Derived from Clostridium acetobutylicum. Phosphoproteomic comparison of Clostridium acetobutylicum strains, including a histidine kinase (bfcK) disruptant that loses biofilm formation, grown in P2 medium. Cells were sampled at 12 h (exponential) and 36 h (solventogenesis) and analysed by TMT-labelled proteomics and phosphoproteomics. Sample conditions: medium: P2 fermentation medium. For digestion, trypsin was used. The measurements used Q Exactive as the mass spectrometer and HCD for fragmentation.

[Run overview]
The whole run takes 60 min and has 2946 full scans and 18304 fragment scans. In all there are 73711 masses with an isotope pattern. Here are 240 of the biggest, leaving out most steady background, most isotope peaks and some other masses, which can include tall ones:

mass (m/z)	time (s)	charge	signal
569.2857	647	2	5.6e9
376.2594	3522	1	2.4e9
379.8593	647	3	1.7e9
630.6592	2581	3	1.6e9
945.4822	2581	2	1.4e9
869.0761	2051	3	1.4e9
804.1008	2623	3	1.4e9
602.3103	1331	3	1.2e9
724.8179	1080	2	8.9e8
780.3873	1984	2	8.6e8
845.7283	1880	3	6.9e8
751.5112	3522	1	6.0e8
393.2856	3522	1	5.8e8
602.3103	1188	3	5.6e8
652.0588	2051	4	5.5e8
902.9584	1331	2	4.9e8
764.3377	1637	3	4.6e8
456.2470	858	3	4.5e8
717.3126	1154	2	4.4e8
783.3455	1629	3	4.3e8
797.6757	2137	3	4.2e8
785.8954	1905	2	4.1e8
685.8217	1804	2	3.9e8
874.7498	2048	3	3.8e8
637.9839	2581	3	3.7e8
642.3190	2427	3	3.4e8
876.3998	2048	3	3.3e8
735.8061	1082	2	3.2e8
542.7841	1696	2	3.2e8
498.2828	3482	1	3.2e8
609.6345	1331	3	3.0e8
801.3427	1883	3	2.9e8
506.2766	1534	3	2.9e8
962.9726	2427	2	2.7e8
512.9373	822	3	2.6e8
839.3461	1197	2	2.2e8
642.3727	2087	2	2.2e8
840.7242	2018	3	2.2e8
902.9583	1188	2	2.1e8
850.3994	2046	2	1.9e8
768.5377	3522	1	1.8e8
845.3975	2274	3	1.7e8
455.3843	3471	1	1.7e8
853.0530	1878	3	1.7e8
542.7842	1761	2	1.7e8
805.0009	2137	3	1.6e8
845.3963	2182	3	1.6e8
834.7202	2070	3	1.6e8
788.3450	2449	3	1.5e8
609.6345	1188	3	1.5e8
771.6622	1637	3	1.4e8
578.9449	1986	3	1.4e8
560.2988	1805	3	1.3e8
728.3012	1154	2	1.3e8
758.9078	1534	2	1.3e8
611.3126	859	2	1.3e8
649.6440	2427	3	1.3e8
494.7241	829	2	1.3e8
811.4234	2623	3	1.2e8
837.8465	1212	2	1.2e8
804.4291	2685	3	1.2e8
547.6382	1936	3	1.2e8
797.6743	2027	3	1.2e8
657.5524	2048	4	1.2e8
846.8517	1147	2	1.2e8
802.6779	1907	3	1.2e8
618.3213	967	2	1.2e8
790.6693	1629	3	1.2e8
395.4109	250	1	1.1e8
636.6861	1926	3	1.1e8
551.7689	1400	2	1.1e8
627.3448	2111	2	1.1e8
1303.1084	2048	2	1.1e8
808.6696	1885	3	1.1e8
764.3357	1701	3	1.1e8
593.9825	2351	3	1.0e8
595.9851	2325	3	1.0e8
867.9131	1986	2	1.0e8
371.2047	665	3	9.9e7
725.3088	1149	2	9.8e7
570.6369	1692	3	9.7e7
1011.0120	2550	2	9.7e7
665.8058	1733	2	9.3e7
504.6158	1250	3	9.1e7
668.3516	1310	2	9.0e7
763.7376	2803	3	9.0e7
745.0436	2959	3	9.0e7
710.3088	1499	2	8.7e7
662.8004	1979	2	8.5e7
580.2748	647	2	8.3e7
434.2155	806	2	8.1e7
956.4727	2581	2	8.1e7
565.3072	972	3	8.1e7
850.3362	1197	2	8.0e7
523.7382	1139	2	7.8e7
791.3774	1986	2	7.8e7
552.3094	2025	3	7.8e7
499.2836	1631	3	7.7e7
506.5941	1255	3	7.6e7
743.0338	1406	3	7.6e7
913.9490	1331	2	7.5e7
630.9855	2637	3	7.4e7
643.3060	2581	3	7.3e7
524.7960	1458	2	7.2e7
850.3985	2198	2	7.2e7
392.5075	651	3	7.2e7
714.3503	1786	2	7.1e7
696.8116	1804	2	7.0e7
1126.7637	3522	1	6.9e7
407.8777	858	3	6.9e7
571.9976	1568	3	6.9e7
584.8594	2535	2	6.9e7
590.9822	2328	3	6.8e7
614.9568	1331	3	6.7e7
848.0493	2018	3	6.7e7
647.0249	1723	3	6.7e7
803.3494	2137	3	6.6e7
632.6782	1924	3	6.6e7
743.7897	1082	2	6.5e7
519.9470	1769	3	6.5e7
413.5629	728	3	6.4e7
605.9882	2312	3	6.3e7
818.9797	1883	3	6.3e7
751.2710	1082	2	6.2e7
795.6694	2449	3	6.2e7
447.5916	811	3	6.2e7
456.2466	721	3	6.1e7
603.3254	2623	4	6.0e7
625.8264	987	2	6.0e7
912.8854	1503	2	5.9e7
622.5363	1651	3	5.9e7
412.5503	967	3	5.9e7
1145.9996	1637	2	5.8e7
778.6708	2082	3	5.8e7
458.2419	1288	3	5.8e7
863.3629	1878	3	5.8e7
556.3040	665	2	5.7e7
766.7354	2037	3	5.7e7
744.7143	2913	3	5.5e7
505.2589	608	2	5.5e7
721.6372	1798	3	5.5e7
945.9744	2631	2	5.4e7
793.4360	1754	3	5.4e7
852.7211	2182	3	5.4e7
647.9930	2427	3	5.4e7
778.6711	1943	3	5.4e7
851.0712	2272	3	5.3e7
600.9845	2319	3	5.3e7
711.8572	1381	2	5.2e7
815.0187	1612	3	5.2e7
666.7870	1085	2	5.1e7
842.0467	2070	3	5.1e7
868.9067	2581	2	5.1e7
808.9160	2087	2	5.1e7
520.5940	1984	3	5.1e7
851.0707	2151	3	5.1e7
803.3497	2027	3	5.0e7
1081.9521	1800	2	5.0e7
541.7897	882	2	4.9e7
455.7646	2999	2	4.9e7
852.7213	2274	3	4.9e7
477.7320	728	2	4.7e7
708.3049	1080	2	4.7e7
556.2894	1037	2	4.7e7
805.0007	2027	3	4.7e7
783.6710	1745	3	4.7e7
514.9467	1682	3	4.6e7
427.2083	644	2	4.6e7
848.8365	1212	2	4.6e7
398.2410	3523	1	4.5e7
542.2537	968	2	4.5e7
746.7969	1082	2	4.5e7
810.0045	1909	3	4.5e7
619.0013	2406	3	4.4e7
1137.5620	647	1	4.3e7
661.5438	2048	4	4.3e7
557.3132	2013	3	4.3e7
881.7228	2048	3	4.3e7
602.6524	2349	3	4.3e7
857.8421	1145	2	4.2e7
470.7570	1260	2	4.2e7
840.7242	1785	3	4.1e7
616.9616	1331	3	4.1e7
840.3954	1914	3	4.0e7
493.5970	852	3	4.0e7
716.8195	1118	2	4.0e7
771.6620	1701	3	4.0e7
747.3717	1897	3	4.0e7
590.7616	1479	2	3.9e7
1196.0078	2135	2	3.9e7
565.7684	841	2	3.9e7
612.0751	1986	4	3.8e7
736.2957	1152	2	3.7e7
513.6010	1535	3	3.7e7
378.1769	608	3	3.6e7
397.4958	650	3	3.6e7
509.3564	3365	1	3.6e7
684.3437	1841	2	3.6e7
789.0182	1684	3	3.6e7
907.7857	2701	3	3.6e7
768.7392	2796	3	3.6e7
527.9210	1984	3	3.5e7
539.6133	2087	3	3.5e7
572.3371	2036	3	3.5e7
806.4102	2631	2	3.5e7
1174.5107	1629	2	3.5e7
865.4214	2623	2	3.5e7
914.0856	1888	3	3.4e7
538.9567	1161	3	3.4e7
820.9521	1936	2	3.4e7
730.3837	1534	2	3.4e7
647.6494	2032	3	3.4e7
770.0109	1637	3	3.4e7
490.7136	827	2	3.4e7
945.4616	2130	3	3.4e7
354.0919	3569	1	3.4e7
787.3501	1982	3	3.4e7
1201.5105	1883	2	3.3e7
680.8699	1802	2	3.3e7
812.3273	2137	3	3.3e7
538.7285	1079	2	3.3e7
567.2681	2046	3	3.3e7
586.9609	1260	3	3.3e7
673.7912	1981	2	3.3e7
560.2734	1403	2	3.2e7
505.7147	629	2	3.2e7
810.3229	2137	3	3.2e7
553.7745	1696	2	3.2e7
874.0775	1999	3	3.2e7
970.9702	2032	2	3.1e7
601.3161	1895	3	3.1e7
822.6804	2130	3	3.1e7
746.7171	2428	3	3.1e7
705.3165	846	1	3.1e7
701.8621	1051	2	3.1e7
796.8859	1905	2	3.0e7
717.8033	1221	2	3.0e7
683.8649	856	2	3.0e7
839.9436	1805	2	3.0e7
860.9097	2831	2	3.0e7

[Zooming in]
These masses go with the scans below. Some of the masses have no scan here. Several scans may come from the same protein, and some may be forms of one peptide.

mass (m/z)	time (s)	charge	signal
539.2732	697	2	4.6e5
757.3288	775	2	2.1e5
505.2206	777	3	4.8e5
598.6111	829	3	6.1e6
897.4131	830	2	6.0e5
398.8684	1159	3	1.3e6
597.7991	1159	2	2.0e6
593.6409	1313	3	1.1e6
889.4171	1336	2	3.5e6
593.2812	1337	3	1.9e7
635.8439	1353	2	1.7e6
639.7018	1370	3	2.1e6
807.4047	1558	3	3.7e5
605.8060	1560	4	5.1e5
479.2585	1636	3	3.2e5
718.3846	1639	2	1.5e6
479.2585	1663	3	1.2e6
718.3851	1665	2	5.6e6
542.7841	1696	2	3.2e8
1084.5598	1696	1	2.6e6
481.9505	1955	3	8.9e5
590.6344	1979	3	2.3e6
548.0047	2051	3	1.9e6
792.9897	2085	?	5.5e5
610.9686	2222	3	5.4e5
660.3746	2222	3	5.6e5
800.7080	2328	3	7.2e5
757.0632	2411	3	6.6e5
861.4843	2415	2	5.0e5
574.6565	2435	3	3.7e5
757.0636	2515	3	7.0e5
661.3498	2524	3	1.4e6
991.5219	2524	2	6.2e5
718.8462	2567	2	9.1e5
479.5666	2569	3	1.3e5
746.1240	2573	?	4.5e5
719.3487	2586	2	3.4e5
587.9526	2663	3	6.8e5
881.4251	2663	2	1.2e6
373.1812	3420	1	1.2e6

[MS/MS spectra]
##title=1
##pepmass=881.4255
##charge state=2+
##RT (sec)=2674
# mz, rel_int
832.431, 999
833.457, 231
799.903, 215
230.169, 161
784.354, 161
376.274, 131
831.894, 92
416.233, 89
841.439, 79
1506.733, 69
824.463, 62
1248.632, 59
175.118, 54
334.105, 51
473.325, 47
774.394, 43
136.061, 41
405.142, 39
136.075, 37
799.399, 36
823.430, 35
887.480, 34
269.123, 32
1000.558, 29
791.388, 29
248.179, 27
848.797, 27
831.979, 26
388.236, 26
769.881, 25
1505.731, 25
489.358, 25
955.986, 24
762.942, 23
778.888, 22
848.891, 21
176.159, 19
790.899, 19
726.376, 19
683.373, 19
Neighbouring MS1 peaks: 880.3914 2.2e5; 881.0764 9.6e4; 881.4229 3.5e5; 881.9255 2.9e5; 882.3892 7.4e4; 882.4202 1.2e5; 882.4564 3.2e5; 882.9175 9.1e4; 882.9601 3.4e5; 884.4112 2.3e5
Possible identities:
- (tmt)-GEPFNIIQYES(ph)R (prob. 0.90)
Source protein: HAD phosphatase superfamily protein (CA_P0070, Q97TM8)
Ions assigned: {"136.08": "immonium Y", "175.12": "y1+", "230.17": "tag ion", "388.24": "a2+", "416.23": "b2+", "774.39": "b5+", "832.43": "parent-H3PO4++", "887.48": "b6+", "1000.56": "b7+", "1248.63": "y10-H3PO4+"}

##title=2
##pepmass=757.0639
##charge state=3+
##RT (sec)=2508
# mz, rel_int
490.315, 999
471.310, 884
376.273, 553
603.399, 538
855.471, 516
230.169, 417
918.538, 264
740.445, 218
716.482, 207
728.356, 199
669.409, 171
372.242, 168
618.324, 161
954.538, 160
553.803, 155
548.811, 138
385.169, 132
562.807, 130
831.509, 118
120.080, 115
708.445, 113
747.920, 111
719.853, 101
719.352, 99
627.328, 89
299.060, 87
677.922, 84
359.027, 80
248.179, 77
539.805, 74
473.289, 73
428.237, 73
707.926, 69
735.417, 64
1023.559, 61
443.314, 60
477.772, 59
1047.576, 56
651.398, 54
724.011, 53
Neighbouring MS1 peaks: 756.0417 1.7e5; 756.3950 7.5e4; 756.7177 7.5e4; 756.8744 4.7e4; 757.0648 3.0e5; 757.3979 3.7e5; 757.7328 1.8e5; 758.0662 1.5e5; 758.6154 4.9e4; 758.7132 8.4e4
Possible identities:
- (tmt)-AAVPTADVS(ph)TESDLINK(tmt) (prob. 0.60)
- (tmt)-AAVPTADVST(ph)ESDLINK(tmt) (prob. 0.40)
Source protein: Glutamine synthetase type III (glnA, Q97FR9)
Ions assigned (first sequence): {"230.17": "tag ion", "372.24": "b2+", "376.27": "y1+", "385.17": "int(PTAD)", "443.31": "a3+", "471.31": "b3+", "473.29": "y2-NH3+", "490.32": "y2+", "603.40": "y3+", "651.40": "b5-H2O+", "669.41": "b5+", "716.48": "y4+", "740.45": "b6+", "831.51": "y5+", "855.47": "b7+", "918.54": "y6+", "954.54": "b8+", "1023.56": "b9-H3PO4+", "1047.58": "y7+"}

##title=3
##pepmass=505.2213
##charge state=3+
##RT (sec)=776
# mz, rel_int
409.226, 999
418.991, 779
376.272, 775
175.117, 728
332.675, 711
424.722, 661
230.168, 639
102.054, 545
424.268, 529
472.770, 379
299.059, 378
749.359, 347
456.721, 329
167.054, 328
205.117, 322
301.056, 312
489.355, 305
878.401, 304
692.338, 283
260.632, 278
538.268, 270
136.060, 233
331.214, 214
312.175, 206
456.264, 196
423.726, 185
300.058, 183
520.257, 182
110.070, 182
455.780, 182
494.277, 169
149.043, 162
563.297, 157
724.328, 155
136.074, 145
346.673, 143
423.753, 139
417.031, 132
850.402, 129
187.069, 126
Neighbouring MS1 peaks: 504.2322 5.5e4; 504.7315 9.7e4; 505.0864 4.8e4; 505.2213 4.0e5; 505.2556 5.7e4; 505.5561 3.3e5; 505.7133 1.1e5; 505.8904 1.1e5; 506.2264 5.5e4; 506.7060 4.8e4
Possible identities:
- (tmt)-TYS(ph)EGEEPHR (prob. 0.99)
Source protein: RNA-binding protein KhpB (jag, Q97CW1)
Ions assigned: {"102.05": "immonium E", "110.07": "immonium H", "136.07": "immonium Y", "175.12": "y1+", "205.12": "y3++", "230.17": "tag ion", "260.63": "y4-H2O++", "312.18": "y2+", "331.21": "b1+", "409.23": "y3+", "494.28": "b2+", "520.26": "y4-H2O+", "538.27": "y4+", "563.30": "b3-H3PO4+", "692.34": "b4-H3PO4+", "724.33": "y6+", "749.36": "b5-H3PO4+", "878.40": "b6-H3PO4+"}

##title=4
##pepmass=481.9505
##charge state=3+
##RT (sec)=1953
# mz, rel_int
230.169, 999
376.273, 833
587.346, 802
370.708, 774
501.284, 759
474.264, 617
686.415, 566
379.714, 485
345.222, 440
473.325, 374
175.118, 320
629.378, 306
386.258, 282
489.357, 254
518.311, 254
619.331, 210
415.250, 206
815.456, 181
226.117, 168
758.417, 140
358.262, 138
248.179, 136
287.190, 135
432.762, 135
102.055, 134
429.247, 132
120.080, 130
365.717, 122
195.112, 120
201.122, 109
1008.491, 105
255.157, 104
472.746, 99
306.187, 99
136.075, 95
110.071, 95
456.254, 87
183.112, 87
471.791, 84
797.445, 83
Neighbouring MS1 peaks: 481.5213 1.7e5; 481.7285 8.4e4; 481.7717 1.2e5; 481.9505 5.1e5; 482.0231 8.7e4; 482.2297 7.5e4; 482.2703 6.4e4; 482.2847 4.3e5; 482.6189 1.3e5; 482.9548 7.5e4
Possible identities:
- GVDK(tmt)EVLEGLR (prob. 0.99)
Source protein: Reverse rubrerythrin-1 (rbr3A, Q97D82) (or a close relative)
Ions assigned: {"102.06": "immonium E", "175.12": "y1+", "230.17": "tag ion", "306.19": "b4-H2O++", "345.22": "y3+", "370.71": "b5-H2O++", "379.71": "b5++", "429.25": "b6++", "456.25": "y4-H2O+", "474.26": "y4+", "587.35": "y5+", "629.38": "b4+", "686.42": "y6+", "758.42": "b5+", "797.45": "y7-H2O+", "815.46": "y7+"}

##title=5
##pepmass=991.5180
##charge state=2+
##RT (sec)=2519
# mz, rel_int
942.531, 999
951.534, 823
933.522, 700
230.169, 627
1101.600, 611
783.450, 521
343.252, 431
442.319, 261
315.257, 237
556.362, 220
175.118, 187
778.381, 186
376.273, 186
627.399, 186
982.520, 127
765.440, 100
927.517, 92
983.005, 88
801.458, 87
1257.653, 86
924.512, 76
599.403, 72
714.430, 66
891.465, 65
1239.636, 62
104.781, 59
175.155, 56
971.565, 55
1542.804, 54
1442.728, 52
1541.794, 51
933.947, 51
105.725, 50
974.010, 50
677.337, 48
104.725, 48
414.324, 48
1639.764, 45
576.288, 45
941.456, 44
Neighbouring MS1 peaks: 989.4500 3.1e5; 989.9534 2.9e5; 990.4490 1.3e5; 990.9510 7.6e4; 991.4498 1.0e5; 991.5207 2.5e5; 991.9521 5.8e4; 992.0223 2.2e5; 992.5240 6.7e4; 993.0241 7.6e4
Possible identities:
- (tmt)-IVNASS(ph)PLITTQC(cam)IR (prob. 0.98)
Source protein: Aspartate-semialdehyde dehydrogenase (asd, Q97N16)
Ions assigned: {"175.12": "y1+", "230.17": "tag ion", "315.26": "a1+", "343.25": "b1+", "414.32": "a2+", "442.32": "b2+", "556.36": "b3+", "576.29": "y4+", "599.40": "a4+", "627.40": "b4+", "677.34": "y5+", "714.43": "b5+", "778.38": "y6+", "783.45": "b6-H3PO4+", "891.47": "y7+", "942.53": "parent-H3PO4++", "983.01": "parent-NH3++", "1101.60": "y9+", "1257.65": "y11-H3PO4+", "1442.73": "y13-H3PO4+", "1541.79": "y14-H3PO4+", "1542.80": "y14-H3PO4+ 13C", "1639.76": "y14+"}

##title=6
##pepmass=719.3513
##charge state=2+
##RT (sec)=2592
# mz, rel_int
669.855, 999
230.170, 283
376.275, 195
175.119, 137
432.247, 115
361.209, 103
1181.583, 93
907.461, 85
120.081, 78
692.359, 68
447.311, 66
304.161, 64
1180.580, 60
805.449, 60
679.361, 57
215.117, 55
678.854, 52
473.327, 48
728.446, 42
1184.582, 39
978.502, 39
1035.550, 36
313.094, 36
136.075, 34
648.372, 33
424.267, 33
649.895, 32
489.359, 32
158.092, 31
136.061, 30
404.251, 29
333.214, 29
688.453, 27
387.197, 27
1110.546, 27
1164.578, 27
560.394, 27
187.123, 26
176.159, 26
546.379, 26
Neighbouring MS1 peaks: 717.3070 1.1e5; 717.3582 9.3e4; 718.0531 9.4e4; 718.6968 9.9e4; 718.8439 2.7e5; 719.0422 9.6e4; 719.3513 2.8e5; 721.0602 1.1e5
Possible identities:
- (tmt)-MAPYIFT(ph)ER at M+1 (prob. 0.90)
Source protein: Small ribosomal subunit protein uS2 (rpsB, Q97I66)
Ions assigned: {"120.08": "immonium F", "136.08": "immonium Y", "158.09": "y1-NH3+", "175.12": "y1+", "230.17": "tag ion", "304.16": "y2+", "333.21": "a1+", "361.21": "b1+", "387.20": "y3-H3PO4+", "404.25": "a2+", "432.25": "b2+", "669.86": "parent-H3PO4++", "692.36": "b4+", "805.45": "b5+", "907.46": "y7-H3PO4+", "978.50": "y8-H3PO4+", "1035.55": "b7-H3PO4+"}

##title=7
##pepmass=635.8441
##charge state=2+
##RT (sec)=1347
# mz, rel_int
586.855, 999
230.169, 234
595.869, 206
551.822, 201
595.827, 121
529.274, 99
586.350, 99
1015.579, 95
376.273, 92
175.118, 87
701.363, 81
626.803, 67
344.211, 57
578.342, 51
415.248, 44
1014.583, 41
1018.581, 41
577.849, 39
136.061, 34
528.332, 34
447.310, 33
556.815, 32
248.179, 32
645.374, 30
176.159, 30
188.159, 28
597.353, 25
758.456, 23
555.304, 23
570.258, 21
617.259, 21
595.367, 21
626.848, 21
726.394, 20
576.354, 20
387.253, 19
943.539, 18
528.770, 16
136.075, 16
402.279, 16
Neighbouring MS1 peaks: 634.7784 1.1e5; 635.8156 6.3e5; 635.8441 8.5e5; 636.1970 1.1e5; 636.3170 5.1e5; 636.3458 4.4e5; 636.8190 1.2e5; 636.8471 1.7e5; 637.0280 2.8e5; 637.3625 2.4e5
Possible identities:
- (tmt)-NAIS(ph)EAK(tmt) (prob. 0.99)
Source protein: Small ribosomal subunit protein uS2 (rpsB, Q97I66)
Ions assigned: {"230.17": "tag ion", "344.21": "b1+", "376.27": "y1+", "387.25": "a2+", "415.25": "b2+", "447.31": "y2+", "528.33": "b3+", "576.35": "y3+", "586.86": "parent-H3PO4++", "597.35": "b4-H3PO4+", "645.37": "y4-H3PO4+", "726.39": "b5-H3PO4+", "758.46": "y5-H3PO4+"}

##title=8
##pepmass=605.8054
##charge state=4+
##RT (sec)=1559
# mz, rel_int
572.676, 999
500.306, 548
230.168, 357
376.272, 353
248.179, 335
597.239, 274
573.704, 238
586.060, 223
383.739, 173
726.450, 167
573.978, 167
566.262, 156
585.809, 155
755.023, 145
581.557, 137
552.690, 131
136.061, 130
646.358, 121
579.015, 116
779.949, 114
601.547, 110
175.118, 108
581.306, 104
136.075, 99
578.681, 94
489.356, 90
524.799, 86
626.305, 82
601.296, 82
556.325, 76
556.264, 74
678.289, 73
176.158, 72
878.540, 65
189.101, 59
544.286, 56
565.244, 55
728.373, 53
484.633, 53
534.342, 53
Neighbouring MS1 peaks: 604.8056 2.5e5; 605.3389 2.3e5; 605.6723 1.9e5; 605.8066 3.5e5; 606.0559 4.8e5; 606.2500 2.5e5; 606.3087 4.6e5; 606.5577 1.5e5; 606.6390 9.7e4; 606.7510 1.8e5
Possible identities:
- (tmt)-QADREGY(ph)PEVAEAYK(tmt)R (prob. 0.90)
Source protein: Reverse rubrerythrin-1 (rbr3A, Q97D82) (or a close relative)
Ions assigned: {"136.08": "immonium Y", "175.12": "y1+", "230.17": "tag ion", "383.74": "y4++", "524.80": "y7-NH3++", "544.29": "b3+", "565.24": "b7++", "581.31": "parent-H3PO4++++", "581.56": "parent-H3PO4++++ 13C", "601.30": "parent-H2O++++", "601.55": "parent-NH3++++", "626.31": "y13+++", "646.36": "y9++", "678.29": "b9++"}

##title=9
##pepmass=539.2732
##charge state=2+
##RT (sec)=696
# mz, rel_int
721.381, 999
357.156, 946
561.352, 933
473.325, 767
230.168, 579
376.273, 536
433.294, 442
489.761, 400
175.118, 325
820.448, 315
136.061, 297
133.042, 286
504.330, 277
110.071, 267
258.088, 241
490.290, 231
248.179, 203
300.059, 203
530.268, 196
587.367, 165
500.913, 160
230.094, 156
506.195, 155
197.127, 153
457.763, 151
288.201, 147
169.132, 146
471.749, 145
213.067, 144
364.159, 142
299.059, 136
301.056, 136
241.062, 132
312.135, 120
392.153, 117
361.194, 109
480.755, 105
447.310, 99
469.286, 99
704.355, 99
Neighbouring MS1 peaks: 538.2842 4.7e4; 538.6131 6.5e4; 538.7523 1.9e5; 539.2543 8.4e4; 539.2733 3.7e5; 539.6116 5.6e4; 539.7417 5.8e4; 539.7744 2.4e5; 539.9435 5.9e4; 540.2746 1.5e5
Possible identities:
- C(cam)PVC(cam)GAGK(tmt) (prob. 0.99)
Source protein: Reverse rubrerythrin-1 (rbr3A, Q97D82) (or a close relative)
Ions assigned: {"133.04": "a1+", "169.13": "int(PV-CO)", "197.13": "int(PV)", "230.09": "a2+", "230.17": "tag ion", "258.09": "b2+", "357.16": "b3+", "361.19": "y5++", "376.27": "y1+", "433.29": "y2+", "504.33": "y3+", "530.27": "parent-H2O++", "561.35": "y4+", "704.36": "y5-NH3+", "721.38": "y5+", "820.45": "y6+"}

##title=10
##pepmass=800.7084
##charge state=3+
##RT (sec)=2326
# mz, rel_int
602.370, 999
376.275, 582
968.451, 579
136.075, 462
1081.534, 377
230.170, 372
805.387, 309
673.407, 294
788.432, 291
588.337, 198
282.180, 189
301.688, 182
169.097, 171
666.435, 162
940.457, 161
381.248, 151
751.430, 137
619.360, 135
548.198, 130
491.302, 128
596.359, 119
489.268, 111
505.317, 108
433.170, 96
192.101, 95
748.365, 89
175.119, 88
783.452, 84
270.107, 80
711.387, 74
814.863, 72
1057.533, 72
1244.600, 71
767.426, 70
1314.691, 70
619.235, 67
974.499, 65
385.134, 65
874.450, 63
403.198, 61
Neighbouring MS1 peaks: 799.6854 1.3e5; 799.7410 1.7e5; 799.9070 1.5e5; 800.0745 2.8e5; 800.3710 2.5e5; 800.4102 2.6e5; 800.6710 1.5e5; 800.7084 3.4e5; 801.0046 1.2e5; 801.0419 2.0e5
Possible identities:
- (tmt)-C(cam)VVC(cam)GYIYT(ph)GEDAPEK(tmt) at M+1 (prob. 0.99)
Source protein: Reverse rubrerythrin-1 (rbr3A, Q97D82) (or a close relative)
Ions assigned: {"136.08": "immonium Y", "169.10": "int(AP)", "230.17": "tag ion", "301.69": "y3++", "376.28": "y1+", "489.27": "b2+", "505.32": "y2+", "588.34": "b3+", "602.37": "y3+", "673.41": "y4+", "748.37": "b4+", "788.43": "y5+", "805.39": "b5+", "940.46": "a6+", "968.45": "b6+", "974.50": "y7+", "1057.53": "y8-H3PO4+", "1081.53": "b7+", "1244.60": "b8+"}

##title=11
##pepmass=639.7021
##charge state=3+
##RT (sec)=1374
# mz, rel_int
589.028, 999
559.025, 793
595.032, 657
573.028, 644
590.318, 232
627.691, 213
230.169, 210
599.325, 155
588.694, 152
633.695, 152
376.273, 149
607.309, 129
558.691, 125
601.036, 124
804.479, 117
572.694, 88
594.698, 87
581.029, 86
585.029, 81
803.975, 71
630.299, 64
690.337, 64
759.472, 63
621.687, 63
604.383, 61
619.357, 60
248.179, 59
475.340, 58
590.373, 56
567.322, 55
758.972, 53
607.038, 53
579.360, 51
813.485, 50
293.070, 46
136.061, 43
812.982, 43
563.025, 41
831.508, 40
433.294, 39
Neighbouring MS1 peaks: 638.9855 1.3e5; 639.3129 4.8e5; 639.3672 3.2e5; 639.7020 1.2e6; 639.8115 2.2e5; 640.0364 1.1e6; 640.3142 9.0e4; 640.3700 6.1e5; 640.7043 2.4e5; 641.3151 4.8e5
Possible identities:
- (tmt)-K(tmt)QAQEAIAEESVR (prob. 0.55)
- (tmt)-C(cam)TVFM(ox)NSK(tmt)VK(tmt) (prob. 0.05)
Source protein: Small ribosomal subunit protein uS2 (rpsB, Q97I66), if the peptide is right
Ions assigned (first sequence): {"230.17": "tag ion", "633.70": "parent-H2O+++", "690.34": "y6+"}

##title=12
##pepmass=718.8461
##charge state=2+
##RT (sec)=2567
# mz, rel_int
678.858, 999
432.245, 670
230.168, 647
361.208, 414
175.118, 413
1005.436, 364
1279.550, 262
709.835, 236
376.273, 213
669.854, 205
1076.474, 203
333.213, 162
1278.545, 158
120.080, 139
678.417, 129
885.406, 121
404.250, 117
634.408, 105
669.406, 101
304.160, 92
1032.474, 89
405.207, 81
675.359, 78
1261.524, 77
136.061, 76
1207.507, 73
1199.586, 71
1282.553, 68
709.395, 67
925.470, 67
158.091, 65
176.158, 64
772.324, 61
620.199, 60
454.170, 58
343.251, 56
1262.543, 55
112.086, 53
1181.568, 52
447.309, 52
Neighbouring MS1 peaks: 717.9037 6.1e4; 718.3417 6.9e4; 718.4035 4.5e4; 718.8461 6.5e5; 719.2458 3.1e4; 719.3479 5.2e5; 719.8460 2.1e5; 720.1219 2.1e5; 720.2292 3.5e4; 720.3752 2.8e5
Possible identities:
- (tmt)-MAPY(ph)IFTER (prob. 0.99)
Source protein: Small ribosomal subunit protein uS2 (rpsB, Q97I66)
Ions assigned: {"112.09": "immonium R-NH3", "120.08": "immonium F", "158.09": "y1-NH3+", "175.12": "y1+", "230.17": "tag ion", "304.16": "y2+", "333.21": "a1+", "361.21": "b1+", "404.25": "a2+", "405.21": "y3+", "432.25": "b2+", "454.17": "int(PY(ph)I)", "669.85": "parent-H3PO4++", "709.84": "parent-H2O++", "772.32": "b4+", "885.41": "b5+", "1005.44": "y7+", "1032.47": "b6+", "1076.47": "y8+"}

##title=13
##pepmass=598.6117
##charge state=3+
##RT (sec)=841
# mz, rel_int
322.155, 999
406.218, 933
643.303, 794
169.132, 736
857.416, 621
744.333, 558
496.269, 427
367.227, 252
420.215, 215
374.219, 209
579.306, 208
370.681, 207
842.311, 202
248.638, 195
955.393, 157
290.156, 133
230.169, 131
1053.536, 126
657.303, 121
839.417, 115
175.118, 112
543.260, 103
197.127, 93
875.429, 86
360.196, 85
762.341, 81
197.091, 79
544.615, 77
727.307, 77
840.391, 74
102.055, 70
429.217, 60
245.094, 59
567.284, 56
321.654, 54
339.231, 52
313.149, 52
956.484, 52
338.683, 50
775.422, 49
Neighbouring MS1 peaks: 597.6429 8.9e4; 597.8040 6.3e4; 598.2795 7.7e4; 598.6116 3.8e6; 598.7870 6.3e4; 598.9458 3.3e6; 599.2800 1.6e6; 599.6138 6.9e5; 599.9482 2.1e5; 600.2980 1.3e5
Possible identities:
- (tmt)-HEM(ox)PVISNNS(ph)ANR (prob. 0.99)
Source protein: Aspartate-semialdehyde dehydrogenase (asd, Q97N16)
Ions assigned: {"102.06": "immonium E", "169.13": "int(PV-CO)", "175.12": "y1+", "197.13": "int(PV)", "230.17": "tag ion", "245.09": "int(M(ox)P)", "248.64": "b2++", "313.15": "b3-H2O++", "322.16": "b3++", "339.23": "a1+", "360.20": "y3+", "367.23": "b1+", "370.68": "b4++", "420.22": "b5++", "429.22": "y4-H3PO4+", "496.27": "b2+", "543.26": "y5-H3PO4+", "579.31": "b3-CH4SO+", "643.30": "b3+", "657.30": "y6-H3PO4+", "744.33": "y7-H3PO4+", "775.42": "b5-CH4SO+", "839.42": "b5+", "842.31": "y7+", "857.42": "y8-H3PO4+", "955.39": "y8+", "956.48": "y9-H3PO4+", "1053.54": "y10-H3PO4+"}

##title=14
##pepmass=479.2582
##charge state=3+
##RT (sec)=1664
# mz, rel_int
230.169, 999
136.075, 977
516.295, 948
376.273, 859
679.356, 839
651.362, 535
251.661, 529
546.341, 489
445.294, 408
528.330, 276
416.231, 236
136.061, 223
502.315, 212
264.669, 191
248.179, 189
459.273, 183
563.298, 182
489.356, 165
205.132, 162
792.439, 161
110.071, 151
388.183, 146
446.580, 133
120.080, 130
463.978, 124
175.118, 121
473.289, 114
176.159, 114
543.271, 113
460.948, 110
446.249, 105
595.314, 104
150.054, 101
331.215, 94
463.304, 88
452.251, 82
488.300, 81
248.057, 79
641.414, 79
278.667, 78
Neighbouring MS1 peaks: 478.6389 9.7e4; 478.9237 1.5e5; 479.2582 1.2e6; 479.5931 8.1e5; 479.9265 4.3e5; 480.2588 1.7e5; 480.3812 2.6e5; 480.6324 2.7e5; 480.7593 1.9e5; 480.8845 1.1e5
Possible identities:
- (tmt)-TQGYLTS(ph)K(tmt) (prob. 0.95)
Source protein: Aspartate-semialdehyde dehydrogenase (asd, Q97N16)
Ions assigned: {"136.08": "immonium Y", "230.17": "tag ion", "331.22": "b1+", "376.27": "y1+", "445.29": "y2-H3PO4+", "459.27": "b2+", "488.30": "a3+", "516.30": "b3+", "543.27": "y2+", "546.34": "y3-H3PO4+", "651.36": "a4+", "679.36": "b4+", "792.44": "b5+"}

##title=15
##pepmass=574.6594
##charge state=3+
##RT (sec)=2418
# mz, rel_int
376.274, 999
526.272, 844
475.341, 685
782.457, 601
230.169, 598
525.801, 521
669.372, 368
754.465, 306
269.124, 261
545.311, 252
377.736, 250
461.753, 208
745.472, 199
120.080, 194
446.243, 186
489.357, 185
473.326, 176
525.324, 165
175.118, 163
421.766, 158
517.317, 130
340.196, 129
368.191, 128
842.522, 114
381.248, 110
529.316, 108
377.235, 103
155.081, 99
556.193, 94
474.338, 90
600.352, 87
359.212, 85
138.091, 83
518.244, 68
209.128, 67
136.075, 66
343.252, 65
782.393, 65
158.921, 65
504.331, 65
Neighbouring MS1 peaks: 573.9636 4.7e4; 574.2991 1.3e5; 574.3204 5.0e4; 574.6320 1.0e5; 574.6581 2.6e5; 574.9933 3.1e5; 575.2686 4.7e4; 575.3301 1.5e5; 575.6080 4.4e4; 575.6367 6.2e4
Possible identities:
- (tmt)-EIGAS(ph)IPGNVVK(tmt) (prob. 0.99)
Source protein: Pyruvate carboxylase (pykA, Q97FR7)
Ions assigned: {"230.17": "tag ion", "269.12": "int(PGN)", "359.21": "b1+", "368.19": "int(PGNV)", "376.27": "y1+", "421.77": "y6++", "475.34": "y2+", "529.32": "b3+", "600.35": "b4+", "669.37": "b5-H3PO4+", "745.47": "y5+", "782.46": "b6-H3PO4+", "842.52": "y6+"}

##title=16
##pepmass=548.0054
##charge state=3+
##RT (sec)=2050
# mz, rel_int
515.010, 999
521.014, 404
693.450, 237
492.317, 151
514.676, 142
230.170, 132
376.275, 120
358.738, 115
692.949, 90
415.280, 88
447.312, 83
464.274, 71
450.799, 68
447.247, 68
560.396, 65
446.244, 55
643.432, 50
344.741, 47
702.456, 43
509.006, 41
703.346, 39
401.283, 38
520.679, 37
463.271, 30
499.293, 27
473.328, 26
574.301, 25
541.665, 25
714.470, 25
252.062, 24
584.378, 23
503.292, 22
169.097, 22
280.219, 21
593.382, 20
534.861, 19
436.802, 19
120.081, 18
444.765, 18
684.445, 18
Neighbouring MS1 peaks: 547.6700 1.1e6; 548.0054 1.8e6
Possible identities:
- (tmt)-K(tmt)ELAT(ph)LAK(tmt) at M+1 (prob. 0.99)
Source protein: Reverse rubrerythrin-1 (rbr3A, Q97D82) (or a close relative)
Ions assigned: {"230.17": "tag ion", "358.74": "b2++", "376.28": "y1+", "415.28": "b3++", "447.31": "y2+", "450.80": "b4++", "463.27": "y6++", "492.32": "b5-H3PO4++", "515.01": "parent-H3PO4+++", "541.67": "parent-H2O+++", "560.40": "y3+", "584.38": "b7-H3PO4++", "643.43": "y4-H3PO4+", "714.47": "y5-H3PO4+"}

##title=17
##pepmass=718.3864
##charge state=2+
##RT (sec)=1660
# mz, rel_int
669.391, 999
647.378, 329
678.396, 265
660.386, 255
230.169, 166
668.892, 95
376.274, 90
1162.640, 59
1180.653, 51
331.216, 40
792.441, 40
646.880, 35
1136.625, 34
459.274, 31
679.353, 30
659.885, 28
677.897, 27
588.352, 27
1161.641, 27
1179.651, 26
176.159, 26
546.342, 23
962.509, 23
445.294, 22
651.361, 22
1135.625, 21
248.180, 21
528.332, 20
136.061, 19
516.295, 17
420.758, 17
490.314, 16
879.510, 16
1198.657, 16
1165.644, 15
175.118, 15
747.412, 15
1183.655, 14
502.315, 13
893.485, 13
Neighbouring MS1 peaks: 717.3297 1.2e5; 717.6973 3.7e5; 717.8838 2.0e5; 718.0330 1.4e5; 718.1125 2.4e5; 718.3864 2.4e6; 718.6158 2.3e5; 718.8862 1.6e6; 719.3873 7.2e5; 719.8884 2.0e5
Same neutral mass as scan 14, at another charge and at about the same time. The peaks in common include scan 14's b1+, b2+, b3+, b4+, b5+ and y1+.
Possible identities:
- (tmt)-TQGYLTS(ph)K(tmt) (prob. 0.98)
Source protein: Aspartate-semialdehyde dehydrogenase (asd, Q97N16)
Ions assigned: {"230.17": "tag ion", "331.22": "b1+", "376.27": "y1+", "445.29": "y2-H3PO4+", "459.27": "b2+", "516.30": "b3+", "546.34": "y3-H3PO4+", "651.36": "a4+", "669.39": "parent-H3PO4++", "679.35": "b4+", "792.44": "b5+", "879.51": "y6-H3PO4+", "893.49": "b6+", "962.51": "b7-H3PO4+"}

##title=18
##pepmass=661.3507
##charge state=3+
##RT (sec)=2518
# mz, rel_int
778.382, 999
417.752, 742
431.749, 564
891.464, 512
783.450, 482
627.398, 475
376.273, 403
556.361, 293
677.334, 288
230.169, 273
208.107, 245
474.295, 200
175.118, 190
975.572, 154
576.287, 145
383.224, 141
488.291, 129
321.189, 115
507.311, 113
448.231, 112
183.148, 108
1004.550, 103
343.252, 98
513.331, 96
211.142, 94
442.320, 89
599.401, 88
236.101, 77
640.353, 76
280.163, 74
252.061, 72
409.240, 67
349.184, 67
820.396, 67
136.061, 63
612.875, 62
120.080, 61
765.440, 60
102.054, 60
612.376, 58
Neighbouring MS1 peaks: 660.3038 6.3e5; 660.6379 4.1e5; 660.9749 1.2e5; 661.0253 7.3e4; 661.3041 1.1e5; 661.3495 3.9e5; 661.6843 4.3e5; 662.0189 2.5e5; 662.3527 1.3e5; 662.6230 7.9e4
The same neutral mass as scan 5, at another charge and at about the same time. Shared peaks include that scan's b2+, b3+, b4+, y1+, y4+, y5+, y6+ and y7+.
Possible identities:
- (tmt)-IVNASS(ph)PLITTQC(cam)IR (prob. 0.80)
- (tmt)-IVNAS(ph)SPLITTQC(cam)IR (prob. 0.20)
Source protein: Aspartate-semialdehyde dehydrogenase (asd, Q97N16)
Ions assigned (first sequence): {"175.12": "y1+", "183.15": "int(PL-CO)", "211.14": "int(PL)", "230.17": "tag ion", "343.25": "b1+", "442.32": "b2+", "448.23": "y3+", "556.36": "b3+", "576.29": "y4+", "599.40": "a4+", "627.40": "b4+", "677.33": "y5+", "778.38": "y6+", "783.45": "b6-H3PO4+", "820.40": "y14++", "891.46": "y7+", "1004.55": "y8+"}

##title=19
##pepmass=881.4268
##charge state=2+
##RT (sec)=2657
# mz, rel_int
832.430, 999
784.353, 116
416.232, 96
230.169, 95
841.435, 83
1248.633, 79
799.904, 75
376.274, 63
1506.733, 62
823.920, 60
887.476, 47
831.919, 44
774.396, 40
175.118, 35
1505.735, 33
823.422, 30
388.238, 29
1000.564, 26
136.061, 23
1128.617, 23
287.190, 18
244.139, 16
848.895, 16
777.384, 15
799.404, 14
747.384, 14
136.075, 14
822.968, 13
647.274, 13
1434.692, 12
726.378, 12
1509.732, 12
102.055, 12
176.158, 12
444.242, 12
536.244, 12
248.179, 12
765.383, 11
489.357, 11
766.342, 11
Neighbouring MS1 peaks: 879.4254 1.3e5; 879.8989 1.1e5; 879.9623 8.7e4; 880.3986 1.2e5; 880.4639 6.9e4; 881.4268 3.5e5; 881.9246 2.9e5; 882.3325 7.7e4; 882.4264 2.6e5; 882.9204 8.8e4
The same precursor as scan 1 and at about the same time. The peaks in common include that scan's b2+, b5+, b6+, b7+ and y1+.
Possible identities:
- (tmt)-GEPFNIIQYES(ph)R (prob. 0.99)
Source protein: HAD phosphatase superfamily protein (CA_P0070, Q97TM8)
Ions assigned: {"102.06": "immonium E", "136.08": "immonium Y", "175.12": "y1+", "230.17": "tag ion", "244.14": "y2-H3PO4+", "287.19": "b1+", "388.24": "a2+", "416.23": "b2+", "536.24": "y4-H3PO4+", "774.40": "b5+", "777.38": "y6-H3PO4+", "832.43": "parent-H3PO4++", "887.48": "b6+", "1000.56": "b7+", "1128.62": "b8+", "1248.63": "y10-H3PO4+"}

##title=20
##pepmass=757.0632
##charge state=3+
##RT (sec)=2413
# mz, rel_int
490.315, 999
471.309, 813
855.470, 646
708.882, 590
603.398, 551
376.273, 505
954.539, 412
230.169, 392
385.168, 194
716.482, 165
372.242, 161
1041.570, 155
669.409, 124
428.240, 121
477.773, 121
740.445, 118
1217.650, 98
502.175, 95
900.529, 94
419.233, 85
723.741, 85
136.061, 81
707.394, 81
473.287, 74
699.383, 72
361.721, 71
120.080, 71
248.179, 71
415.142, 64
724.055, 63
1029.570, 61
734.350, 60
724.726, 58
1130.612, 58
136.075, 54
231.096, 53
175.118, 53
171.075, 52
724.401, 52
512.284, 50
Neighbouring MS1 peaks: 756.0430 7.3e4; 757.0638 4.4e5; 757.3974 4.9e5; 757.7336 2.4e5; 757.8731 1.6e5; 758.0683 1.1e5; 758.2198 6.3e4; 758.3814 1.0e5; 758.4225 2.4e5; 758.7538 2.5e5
Possible identities:
- (tmt)-AAVPTADVSTES(ph)DLINK(tmt) (prob. 0.95)
- (tmt)-AAVPTADVST(ph)ESDLINK(tmt) (prob. 0.05)
Source protein: Glutamine synthetase type III (glnA, Q97FR9)
Ions assigned (first sequence): {"230.17": "tag ion", "231.10": "int(TE)", "372.24": "b2+", "376.27": "y1+", "385.17": "int(PTAD)", "471.31": "b3+", "473.29": "y2-NH3+", "490.32": "y2+", "603.40": "y3+", "669.41": "b5+", "716.48": "y4+", "724.40": "parent-H3PO4+++", "740.45": "b6+", "855.47": "b7+", "900.53": "y6-H3PO4+", "954.54": "b8+", "1029.57": "y7-H3PO4+", "1041.57": "b9+", "1130.61": "y8-H3PO4+", "1217.65": "y9-H3PO4+"}

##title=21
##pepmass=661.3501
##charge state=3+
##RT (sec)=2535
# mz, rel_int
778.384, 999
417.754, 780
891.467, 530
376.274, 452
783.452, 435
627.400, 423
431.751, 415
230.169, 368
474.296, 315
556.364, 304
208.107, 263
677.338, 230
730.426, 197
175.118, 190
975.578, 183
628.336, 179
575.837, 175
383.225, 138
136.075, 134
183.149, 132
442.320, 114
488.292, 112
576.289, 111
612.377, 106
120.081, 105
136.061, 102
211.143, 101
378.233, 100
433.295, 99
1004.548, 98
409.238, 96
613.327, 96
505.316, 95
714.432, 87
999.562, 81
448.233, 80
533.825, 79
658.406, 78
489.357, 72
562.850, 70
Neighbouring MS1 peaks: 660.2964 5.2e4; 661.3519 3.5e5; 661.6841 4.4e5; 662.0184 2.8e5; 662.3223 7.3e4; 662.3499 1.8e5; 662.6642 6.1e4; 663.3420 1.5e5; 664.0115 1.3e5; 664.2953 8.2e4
The same neutral mass as scan 5, in a different charge state and at about the same time. Recurring here: scan 5's b3+, b4+, b5+, y1+, y4+, y5+, y6+ and y7+.
Possible identities:
- (tmt)-IVNASS(ph)PLITTQC(cam)IR (prob. 0.98)
Source protein: Aspartate-semialdehyde dehydrogenase (asd, Q97N16)
Ions assigned: {"175.12": "y1+", "183.15": "int(PL-CO)", "211.14": "int(PL)", "230.17": "tag ion", "442.32": "b2+", "448.23": "y3+", "556.36": "b3+", "576.29": "y4+", "627.40": "b4+", "677.34": "y5+", "714.43": "b5+", "778.38": "y6+", "783.45": "b6-H3PO4+", "891.47": "y7+", "1004.55": "y8+"}

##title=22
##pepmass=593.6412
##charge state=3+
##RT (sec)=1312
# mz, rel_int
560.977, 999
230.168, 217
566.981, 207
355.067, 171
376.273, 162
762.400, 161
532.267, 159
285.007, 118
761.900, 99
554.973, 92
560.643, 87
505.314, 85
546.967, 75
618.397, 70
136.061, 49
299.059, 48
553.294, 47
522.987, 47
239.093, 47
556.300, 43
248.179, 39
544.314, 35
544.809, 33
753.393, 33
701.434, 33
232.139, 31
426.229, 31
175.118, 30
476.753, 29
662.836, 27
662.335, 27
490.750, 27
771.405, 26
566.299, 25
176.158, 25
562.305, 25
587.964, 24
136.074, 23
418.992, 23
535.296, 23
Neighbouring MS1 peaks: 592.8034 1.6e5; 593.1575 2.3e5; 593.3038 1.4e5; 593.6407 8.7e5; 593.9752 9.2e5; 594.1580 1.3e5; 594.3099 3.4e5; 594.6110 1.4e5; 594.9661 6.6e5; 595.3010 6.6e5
Possible identities:
- (tmt)-NTYSRET(ph)IEK(tmt) (prob. 0.98)
Source protein: Glutamine-dependent NAD(+) synthetase (nadE, Q97K69)
Ions assigned: {"136.07": "immonium Y", "230.17": "tag ion", "376.27": "y1+", "426.23": "b5++", "490.75": "b6++", "505.31": "y2+", "532.27": "b7-H3PO4++", "560.98": "parent-H3PO4+++", "587.96": "parent-NH3+++", "618.40": "y3+", "701.43": "y4-H3PO4+"}

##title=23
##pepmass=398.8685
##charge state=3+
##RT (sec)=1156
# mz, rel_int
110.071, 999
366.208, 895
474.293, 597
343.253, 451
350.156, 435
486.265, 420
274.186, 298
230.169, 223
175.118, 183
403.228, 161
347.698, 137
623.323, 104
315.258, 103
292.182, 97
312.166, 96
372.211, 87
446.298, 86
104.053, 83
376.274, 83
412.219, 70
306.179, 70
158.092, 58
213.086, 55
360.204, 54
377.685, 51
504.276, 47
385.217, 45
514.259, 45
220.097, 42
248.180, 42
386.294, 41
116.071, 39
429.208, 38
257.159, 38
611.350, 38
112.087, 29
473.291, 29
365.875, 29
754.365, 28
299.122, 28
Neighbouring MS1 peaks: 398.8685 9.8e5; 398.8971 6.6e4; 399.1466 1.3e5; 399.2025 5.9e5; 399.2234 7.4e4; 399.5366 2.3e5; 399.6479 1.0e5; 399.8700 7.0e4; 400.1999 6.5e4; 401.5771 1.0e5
Possible identities:
- (tmt)-LMHT(ph)EVR (prob. 0.99)
Source protein: PTS system, IIA component (CA_C0233, Q97MG5)
Ions assigned: {"104.05": "immonium M", "110.07": "immonium H", "112.09": "immonium R-NH3", "158.09": "y1-NH3+", "175.12": "y1+", "230.17": "tag ion", "257.16": "y2-NH3+", "274.19": "y2+", "306.18": "b3++", "312.17": "y5-H3PO4++", "315.26": "a1+", "343.25": "b1+", "347.70": "b4-H3PO4++", "366.21": "parent-H3PO4+++", "377.69": "y6-H3PO4++", "385.22": "y3-H2O+", "403.23": "y3+", "412.22": "b5-H3PO4++", "446.30": "a2+", "474.29": "b2+", "486.27": "y4-H3PO4+", "611.35": "b3+", "623.32": "y5-H3PO4+", "754.37": "y6-H3PO4+"}

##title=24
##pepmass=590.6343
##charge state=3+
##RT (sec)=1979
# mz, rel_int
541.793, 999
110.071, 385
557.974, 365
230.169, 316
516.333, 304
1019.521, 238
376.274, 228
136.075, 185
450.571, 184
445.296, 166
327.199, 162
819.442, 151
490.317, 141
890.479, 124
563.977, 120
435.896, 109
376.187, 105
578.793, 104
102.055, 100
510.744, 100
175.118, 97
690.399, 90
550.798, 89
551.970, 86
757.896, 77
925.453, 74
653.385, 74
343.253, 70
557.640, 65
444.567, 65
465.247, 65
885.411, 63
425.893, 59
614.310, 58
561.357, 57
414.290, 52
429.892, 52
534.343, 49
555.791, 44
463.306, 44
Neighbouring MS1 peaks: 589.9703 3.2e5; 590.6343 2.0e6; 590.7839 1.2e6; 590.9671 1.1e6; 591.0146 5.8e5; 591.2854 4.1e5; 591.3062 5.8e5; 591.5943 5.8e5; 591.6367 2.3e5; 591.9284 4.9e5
Possible identities:
- (tmt)-IAFEEAEHAS(ph)K(tmt) (prob. 0.99)
Source protein: Reverse rubrerythrin-1 (rbr3A, Q97D82) (or a close relative)
Ions assigned: {"102.06": "immonium E", "110.07": "immonium H", "230.17": "tag ion", "327.20": "y4-H3PO4++", "343.25": "b1+", "376.19": "y4++", "376.27": "y1+", "414.29": "b2+", "445.30": "y2-H3PO4+", "516.33": "y3-H3PO4+", "557.97": "parent-H3PO4+++", "561.36": "b3+", "578.79": "b8++", "614.31": "y3+", "653.39": "y4-H3PO4+", "690.40": "b4+", "819.44": "b5+", "890.48": "b6+", "1019.52": "b7+"}

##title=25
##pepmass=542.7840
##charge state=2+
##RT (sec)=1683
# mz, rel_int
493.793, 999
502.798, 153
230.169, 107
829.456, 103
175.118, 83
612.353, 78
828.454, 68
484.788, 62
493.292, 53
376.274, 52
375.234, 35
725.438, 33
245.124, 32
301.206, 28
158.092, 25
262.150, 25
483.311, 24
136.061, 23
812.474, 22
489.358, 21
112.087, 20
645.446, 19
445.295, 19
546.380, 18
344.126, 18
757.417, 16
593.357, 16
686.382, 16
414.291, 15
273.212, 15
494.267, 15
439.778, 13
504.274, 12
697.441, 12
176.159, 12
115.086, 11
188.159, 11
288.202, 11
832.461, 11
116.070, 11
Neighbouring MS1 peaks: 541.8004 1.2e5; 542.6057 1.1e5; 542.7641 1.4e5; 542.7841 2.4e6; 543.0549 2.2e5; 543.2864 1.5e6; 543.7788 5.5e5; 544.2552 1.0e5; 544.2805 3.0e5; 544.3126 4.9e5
Possible identities:
- (tmt)-ALS(ph)EISR (prob. 0.95)
Source protein: PTS system, IIA component (CA_C0233, Q97MG5)
Ions assigned: {"112.09": "immonium R-NH3", "158.09": "y1-NH3+", "175.12": "y1+", "230.17": "tag ion", "245.12": "y2-NH3+", "262.15": "y2+", "273.21": "a1+", "301.21": "b1+", "375.23": "y3+", "414.29": "b2+", "483.31": "b3-H3PO4+", "493.79": "parent-H3PO4++", "504.27": "y4+", "612.35": "b4-H3PO4+", "686.38": "y6-H3PO4+", "725.44": "b5-H3PO4+", "812.47": "b6-H3PO4+"}

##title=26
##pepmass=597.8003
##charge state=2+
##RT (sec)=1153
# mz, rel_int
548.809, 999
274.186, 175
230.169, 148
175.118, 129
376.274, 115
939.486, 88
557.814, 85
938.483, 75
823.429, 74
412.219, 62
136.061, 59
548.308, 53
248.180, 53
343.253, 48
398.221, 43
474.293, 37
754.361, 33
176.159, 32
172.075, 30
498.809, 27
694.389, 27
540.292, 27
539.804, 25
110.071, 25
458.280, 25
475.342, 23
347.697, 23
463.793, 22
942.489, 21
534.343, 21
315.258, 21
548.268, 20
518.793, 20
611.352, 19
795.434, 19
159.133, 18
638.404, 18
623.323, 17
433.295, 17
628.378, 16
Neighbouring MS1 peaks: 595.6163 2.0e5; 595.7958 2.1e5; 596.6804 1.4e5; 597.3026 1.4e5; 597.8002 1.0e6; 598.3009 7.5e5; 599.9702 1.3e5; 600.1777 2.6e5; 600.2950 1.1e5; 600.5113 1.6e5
Same neutral mass as scan 23, in a different charge state and at about the same time. Recurring here: that scan's b1+, b2+, b3+, y1+ and y2+.
Possible identities:
- (tmt)-LMHT(ph)EVR (prob. 0.99)
Source protein: PTS system, IIA component (CA_C0233, Q97MG5)
Ions assigned: {"110.07": "immonium H", "175.12": "y1+", "230.17": "tag ion", "274.19": "y2+", "315.26": "a1+", "343.25": "b1+", "347.70": "b4-H3PO4++", "412.22": "b5-H3PO4++", "474.29": "b2+", "548.81": "parent-H3PO4++", "611.35": "b3+", "623.32": "y5-H3PO4+", "694.39": "b4-H3PO4+", "754.36": "y6-H3PO4+", "823.43": "b5-H3PO4+"}

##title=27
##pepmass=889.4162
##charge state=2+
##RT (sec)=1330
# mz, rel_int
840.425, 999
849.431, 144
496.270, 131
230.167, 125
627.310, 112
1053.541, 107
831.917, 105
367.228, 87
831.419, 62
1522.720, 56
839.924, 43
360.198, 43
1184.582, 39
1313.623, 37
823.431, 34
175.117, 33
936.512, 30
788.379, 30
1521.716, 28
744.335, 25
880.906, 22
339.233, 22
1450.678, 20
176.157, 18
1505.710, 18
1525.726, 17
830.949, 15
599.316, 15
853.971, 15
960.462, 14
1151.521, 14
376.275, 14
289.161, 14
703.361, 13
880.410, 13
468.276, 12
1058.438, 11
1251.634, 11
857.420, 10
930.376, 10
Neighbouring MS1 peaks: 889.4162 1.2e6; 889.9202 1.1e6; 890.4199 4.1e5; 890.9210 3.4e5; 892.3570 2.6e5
Against scan 13, the neutral mass is about 16.00 Da lighter. Recurring here: scan 13's b1+, b2+, y1+ and y3+. Moved by the same mass: that scan's b3+ to 627.31, b5+ to 823.43.
Possible identities:
- (tmt)-HEMPVISNNS(ph)ANR (prob. 0.90)
- (tmt)-HEMPVIS(ph)NNSANR (prob. 0.10)
Source protein: Aspartate-semialdehyde dehydrogenase (asd, Q97N16)
Ions assigned (first sequence): {"175.12": "y1+", "230.17": "tag ion", "289.16": "y2+", "339.23": "a1+", "360.20": "y3+", "367.23": "b1+", "468.28": "a2+", "496.27": "b2+", "599.32": "a3+", "627.31": "b3+", "744.34": "y7-H3PO4+", "823.43": "b5+", "840.43": "parent-H3PO4++", "857.42": "y8-H3PO4+", "880.41": "parent-H2O++", "880.91": "parent-NH3++", "936.51": "b6+", "1053.54": "y10-H3PO4+", "1151.52": "y10+", "1184.58": "y11-H3PO4+", "1251.63": "b9+", "1313.62": "y12-H3PO4+"}

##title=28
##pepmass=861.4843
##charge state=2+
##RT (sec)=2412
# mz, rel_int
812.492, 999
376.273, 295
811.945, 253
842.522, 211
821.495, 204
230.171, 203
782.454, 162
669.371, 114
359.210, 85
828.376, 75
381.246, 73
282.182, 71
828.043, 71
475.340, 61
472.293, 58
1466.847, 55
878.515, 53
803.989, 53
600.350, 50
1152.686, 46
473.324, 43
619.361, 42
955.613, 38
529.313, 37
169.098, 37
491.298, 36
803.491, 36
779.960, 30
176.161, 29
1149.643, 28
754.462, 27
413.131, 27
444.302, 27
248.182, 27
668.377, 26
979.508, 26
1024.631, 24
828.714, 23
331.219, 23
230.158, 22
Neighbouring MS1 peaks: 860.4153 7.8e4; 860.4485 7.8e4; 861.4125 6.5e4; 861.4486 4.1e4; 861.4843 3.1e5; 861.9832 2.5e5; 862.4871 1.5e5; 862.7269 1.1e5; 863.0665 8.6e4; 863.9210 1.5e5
Same neutral mass as scan 15, at another charge and at about the same time. Shared peaks include that scan's b1+, b3+, b4+, y1+, y2+ and y6+.
Possible identities:
- (tmt)-EIGAS(ph)IPGNVVK(tmt) (prob. 0.99)
Source protein: Pyruvate carboxylase (pykA, Q97FR7)
Ions assigned: {"331.22": "a1+", "359.21": "b1+", "376.27": "y1+", "444.30": "a2+", "472.29": "b2+", "475.34": "y2+", "529.31": "b3+", "600.35": "b4+", "669.37": "b5-H3PO4+", "782.45": "b6-H3PO4+", "812.49": "parent-H3PO4++", "842.52": "y6+", "955.61": "y7+", "1024.63": "y8-H3PO4+", "1149.64": "b10-H3PO4+", "1152.69": "y10-H3PO4+"}

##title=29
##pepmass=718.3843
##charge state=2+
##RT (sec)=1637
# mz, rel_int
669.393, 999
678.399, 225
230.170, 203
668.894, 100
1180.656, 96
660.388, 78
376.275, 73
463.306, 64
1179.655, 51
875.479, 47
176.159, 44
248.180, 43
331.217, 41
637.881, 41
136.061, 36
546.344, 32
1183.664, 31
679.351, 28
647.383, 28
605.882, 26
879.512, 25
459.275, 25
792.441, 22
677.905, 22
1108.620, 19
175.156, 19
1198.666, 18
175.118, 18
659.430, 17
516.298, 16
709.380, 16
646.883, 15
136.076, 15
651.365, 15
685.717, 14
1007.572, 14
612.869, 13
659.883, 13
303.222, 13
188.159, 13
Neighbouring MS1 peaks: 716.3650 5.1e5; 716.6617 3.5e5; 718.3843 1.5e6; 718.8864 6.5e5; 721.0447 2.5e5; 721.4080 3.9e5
The same neutral mass as scan 14, in a different charge state and at about the same time. A modification may sit on another residue here, which would move the fragments between the two sites. Shared peaks include that scan's b1+, b2+, b3+, b5+ and y1+.
Possible identities:
- (tmt)-TQGYLT(ph)SK(tmt) (prob. 0.99)
Source protein: Aspartate-semialdehyde dehydrogenase (asd, Q97N16)
Ions assigned: {"136.08": "immonium Y", "230.17": "tag ion", "303.22": "a1+", "331.22": "b1+", "376.28": "y1+", "459.28": "b2+", "463.31": "y2+", "516.30": "b3+", "546.34": "y3-H3PO4+", "659.43": "y4-H3PO4+", "669.39": "parent-H3PO4++", "709.38": "parent-H2O++", "792.44": "b5+", "875.48": "b6-H3PO4+", "879.51": "y6-H3PO4+", "1007.57": "y7-H3PO4+"}

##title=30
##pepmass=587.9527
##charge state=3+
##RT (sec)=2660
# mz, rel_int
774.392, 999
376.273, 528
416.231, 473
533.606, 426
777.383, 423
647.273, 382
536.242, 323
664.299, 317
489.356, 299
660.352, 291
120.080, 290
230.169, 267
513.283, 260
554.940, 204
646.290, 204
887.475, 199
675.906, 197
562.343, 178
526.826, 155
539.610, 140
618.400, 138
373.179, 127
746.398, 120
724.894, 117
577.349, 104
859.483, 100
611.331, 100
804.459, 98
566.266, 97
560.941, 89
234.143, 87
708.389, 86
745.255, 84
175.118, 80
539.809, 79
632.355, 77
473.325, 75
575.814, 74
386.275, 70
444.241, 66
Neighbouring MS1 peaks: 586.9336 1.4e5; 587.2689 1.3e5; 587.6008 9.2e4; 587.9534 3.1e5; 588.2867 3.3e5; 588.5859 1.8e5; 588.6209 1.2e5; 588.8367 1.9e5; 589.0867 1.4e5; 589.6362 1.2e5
Same neutral mass as scan 1, in a different charge state and at about the same time. Shared peaks include scan 1's b2+, b5+, b6+ and y1+.
Possible identities:
- (tmt)-GEPFNIIQYES(ph)R (prob. 0.99)
Source protein: HAD phosphatase superfamily protein (CA_P0070, Q97TM8)
Ions assigned: {"120.08": "immonium F", "175.12": "y1+", "230.17": "tag ion", "373.18": "y3-H3PO4+", "416.23": "b2+", "513.28": "b3+", "536.24": "y4-H3PO4+", "632.36": "a4+", "660.35": "b4+", "664.30": "y5-H3PO4+", "745.26": "y5-NH3+", "746.40": "a5+", "774.39": "b5+", "777.38": "y6-H3PO4+", "859.48": "a6+", "887.48": "b6+"}

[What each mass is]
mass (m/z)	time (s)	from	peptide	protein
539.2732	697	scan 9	C(cam)PVC(cam)GAGK(tmt)	rbr3A (or a close relative)
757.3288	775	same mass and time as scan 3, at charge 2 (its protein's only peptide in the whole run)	(tmt)-TYS(ph)EGEEPHR	jag (rests on one peptide)
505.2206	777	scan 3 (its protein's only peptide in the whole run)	(tmt)-TYS(ph)EGEEPHR	jag (rests on one peptide)
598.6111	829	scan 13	(tmt)-HEM(ox)PVISNNS(ph)ANR	asd
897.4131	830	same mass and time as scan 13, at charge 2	(tmt)-HEM(ox)PVISNNS(ph)ANR	asd
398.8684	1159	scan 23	(tmt)-LMHT(ph)EVR	PTS system, IIA component (Q97MG5)
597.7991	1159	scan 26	(tmt)-LMHT(ph)EVR	PTS system, IIA component (Q97MG5)
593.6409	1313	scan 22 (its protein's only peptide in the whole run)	(tmt)-NTYSRET(ph)IEK(tmt)	nadE (rests on one peptide)
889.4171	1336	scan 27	(tmt)-HEMPVISNNS(ph)ANR (site uncertain)	asd
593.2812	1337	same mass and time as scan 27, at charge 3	(tmt)-HEMPVISNNS(ph)ANR (site uncertain)	asd
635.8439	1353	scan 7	(tmt)-NAIS(ph)EAK(tmt)	rpsB
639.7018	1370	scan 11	(tmt)-K(tmt)QAQEAIAEESVR (uncertain)	rpsB, if the peptide is right
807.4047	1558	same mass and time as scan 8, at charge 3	(tmt)-QADREGY(ph)PEVAEAYK(tmt)R	rbr3A (or a close relative)
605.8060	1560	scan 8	(tmt)-QADREGY(ph)PEVAEAYK(tmt)R	rbr3A (or a close relative)
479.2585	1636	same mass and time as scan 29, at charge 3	(tmt)-TQGYLT(ph)SK(tmt)	asd
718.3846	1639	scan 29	(tmt)-TQGYLT(ph)SK(tmt)	asd
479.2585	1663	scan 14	(tmt)-TQGYLTS(ph)K(tmt)	asd
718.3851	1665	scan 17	(tmt)-TQGYLTS(ph)K(tmt)	asd
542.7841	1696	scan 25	(tmt)-ALS(ph)EISR	PTS system, IIA component (Q97MG5)
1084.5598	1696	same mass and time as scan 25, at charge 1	(tmt)-ALS(ph)EISR	PTS system, IIA component (Q97MG5)
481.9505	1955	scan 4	GVDK(tmt)EVLEGLR	rbr3A (or a close relative)
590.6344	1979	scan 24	(tmt)-IAFEEAEHAS(ph)K(tmt)	rbr3A (or a close relative)
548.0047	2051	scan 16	(tmt)-K(tmt)ELAT(ph)LAK(tmt) at M+1	rbr3A (or a close relative)
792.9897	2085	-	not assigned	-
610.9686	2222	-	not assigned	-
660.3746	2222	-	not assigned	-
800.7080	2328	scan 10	(tmt)-C(cam)VVC(cam)GYIYT(ph)GEDAPEK(tmt) at M+1	rbr3A (or a close relative)
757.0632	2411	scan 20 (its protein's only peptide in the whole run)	(tmt)-AAVPTADVSTES(ph)DLINK(tmt) (site uncertain)	glnA (rests on one peptide)
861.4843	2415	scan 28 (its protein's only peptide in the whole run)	(tmt)-EIGAS(ph)IPGNVVK(tmt)	pykA (rests on one peptide)
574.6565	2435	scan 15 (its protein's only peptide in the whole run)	(tmt)-EIGAS(ph)IPGNVVK(tmt)	pykA (rests on one peptide)
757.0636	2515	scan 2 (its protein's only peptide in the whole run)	(tmt)-AAVPTADVS(ph)TESDLINK(tmt) (site uncertain)	glnA (rests on one peptide)
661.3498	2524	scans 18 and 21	(tmt)-IVNASS(ph)PLITTQC(cam)IR	asd
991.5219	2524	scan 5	(tmt)-IVNASS(ph)PLITTQC(cam)IR	asd
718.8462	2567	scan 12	(tmt)-MAPY(ph)IFTER	rpsB
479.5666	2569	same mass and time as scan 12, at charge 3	(tmt)-MAPY(ph)IFTER	rpsB
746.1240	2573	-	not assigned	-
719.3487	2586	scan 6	(tmt)-MAPYIFT(ph)ER at M+1	rpsB
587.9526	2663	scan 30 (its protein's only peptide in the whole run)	(tmt)-GEPFNIIQYES(ph)R	HAD phosphatase superfamily protein (Q97TM8) (rests on one peptide)
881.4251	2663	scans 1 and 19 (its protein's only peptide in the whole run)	(tmt)-GEPFNIIQYES(ph)R	HAD phosphatase superfamily protein (Q97TM8) (rests on one peptide)
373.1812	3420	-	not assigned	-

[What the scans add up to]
- Scans 4, 8, 9, 10, 16 and 24: 6 peptides of Reverse rubrerythrin-1 (rbr3A, Q97D82). These scans cover residues 6-29, 53-63, 82-108 and 140-147 of its 181 residues. Each could also come from a close relative.
- Scans 5, 13, 14, 17, 18, 21, 27 and 29: 3 peptides of Aspartate-semialdehyde dehydrogenase (asd, Q97N16). These scans cover residues 105-117, 229-243 and 353-360 of its 360 residues.
- Scans 6, 7 and 12: 2 peptides of Small ribosomal subunit protein uS2 (rpsB, Q97I66). These scans cover residues 27-35 and 172-178 of its 233 residues. Scan 11 may belong here too.
- Scans 23, 25 and 26: 2 peptides of PTS system, IIA component (CA_C0233, Q97MG5). These scans cover residues 116-122 and 124-130 of its 147 residues.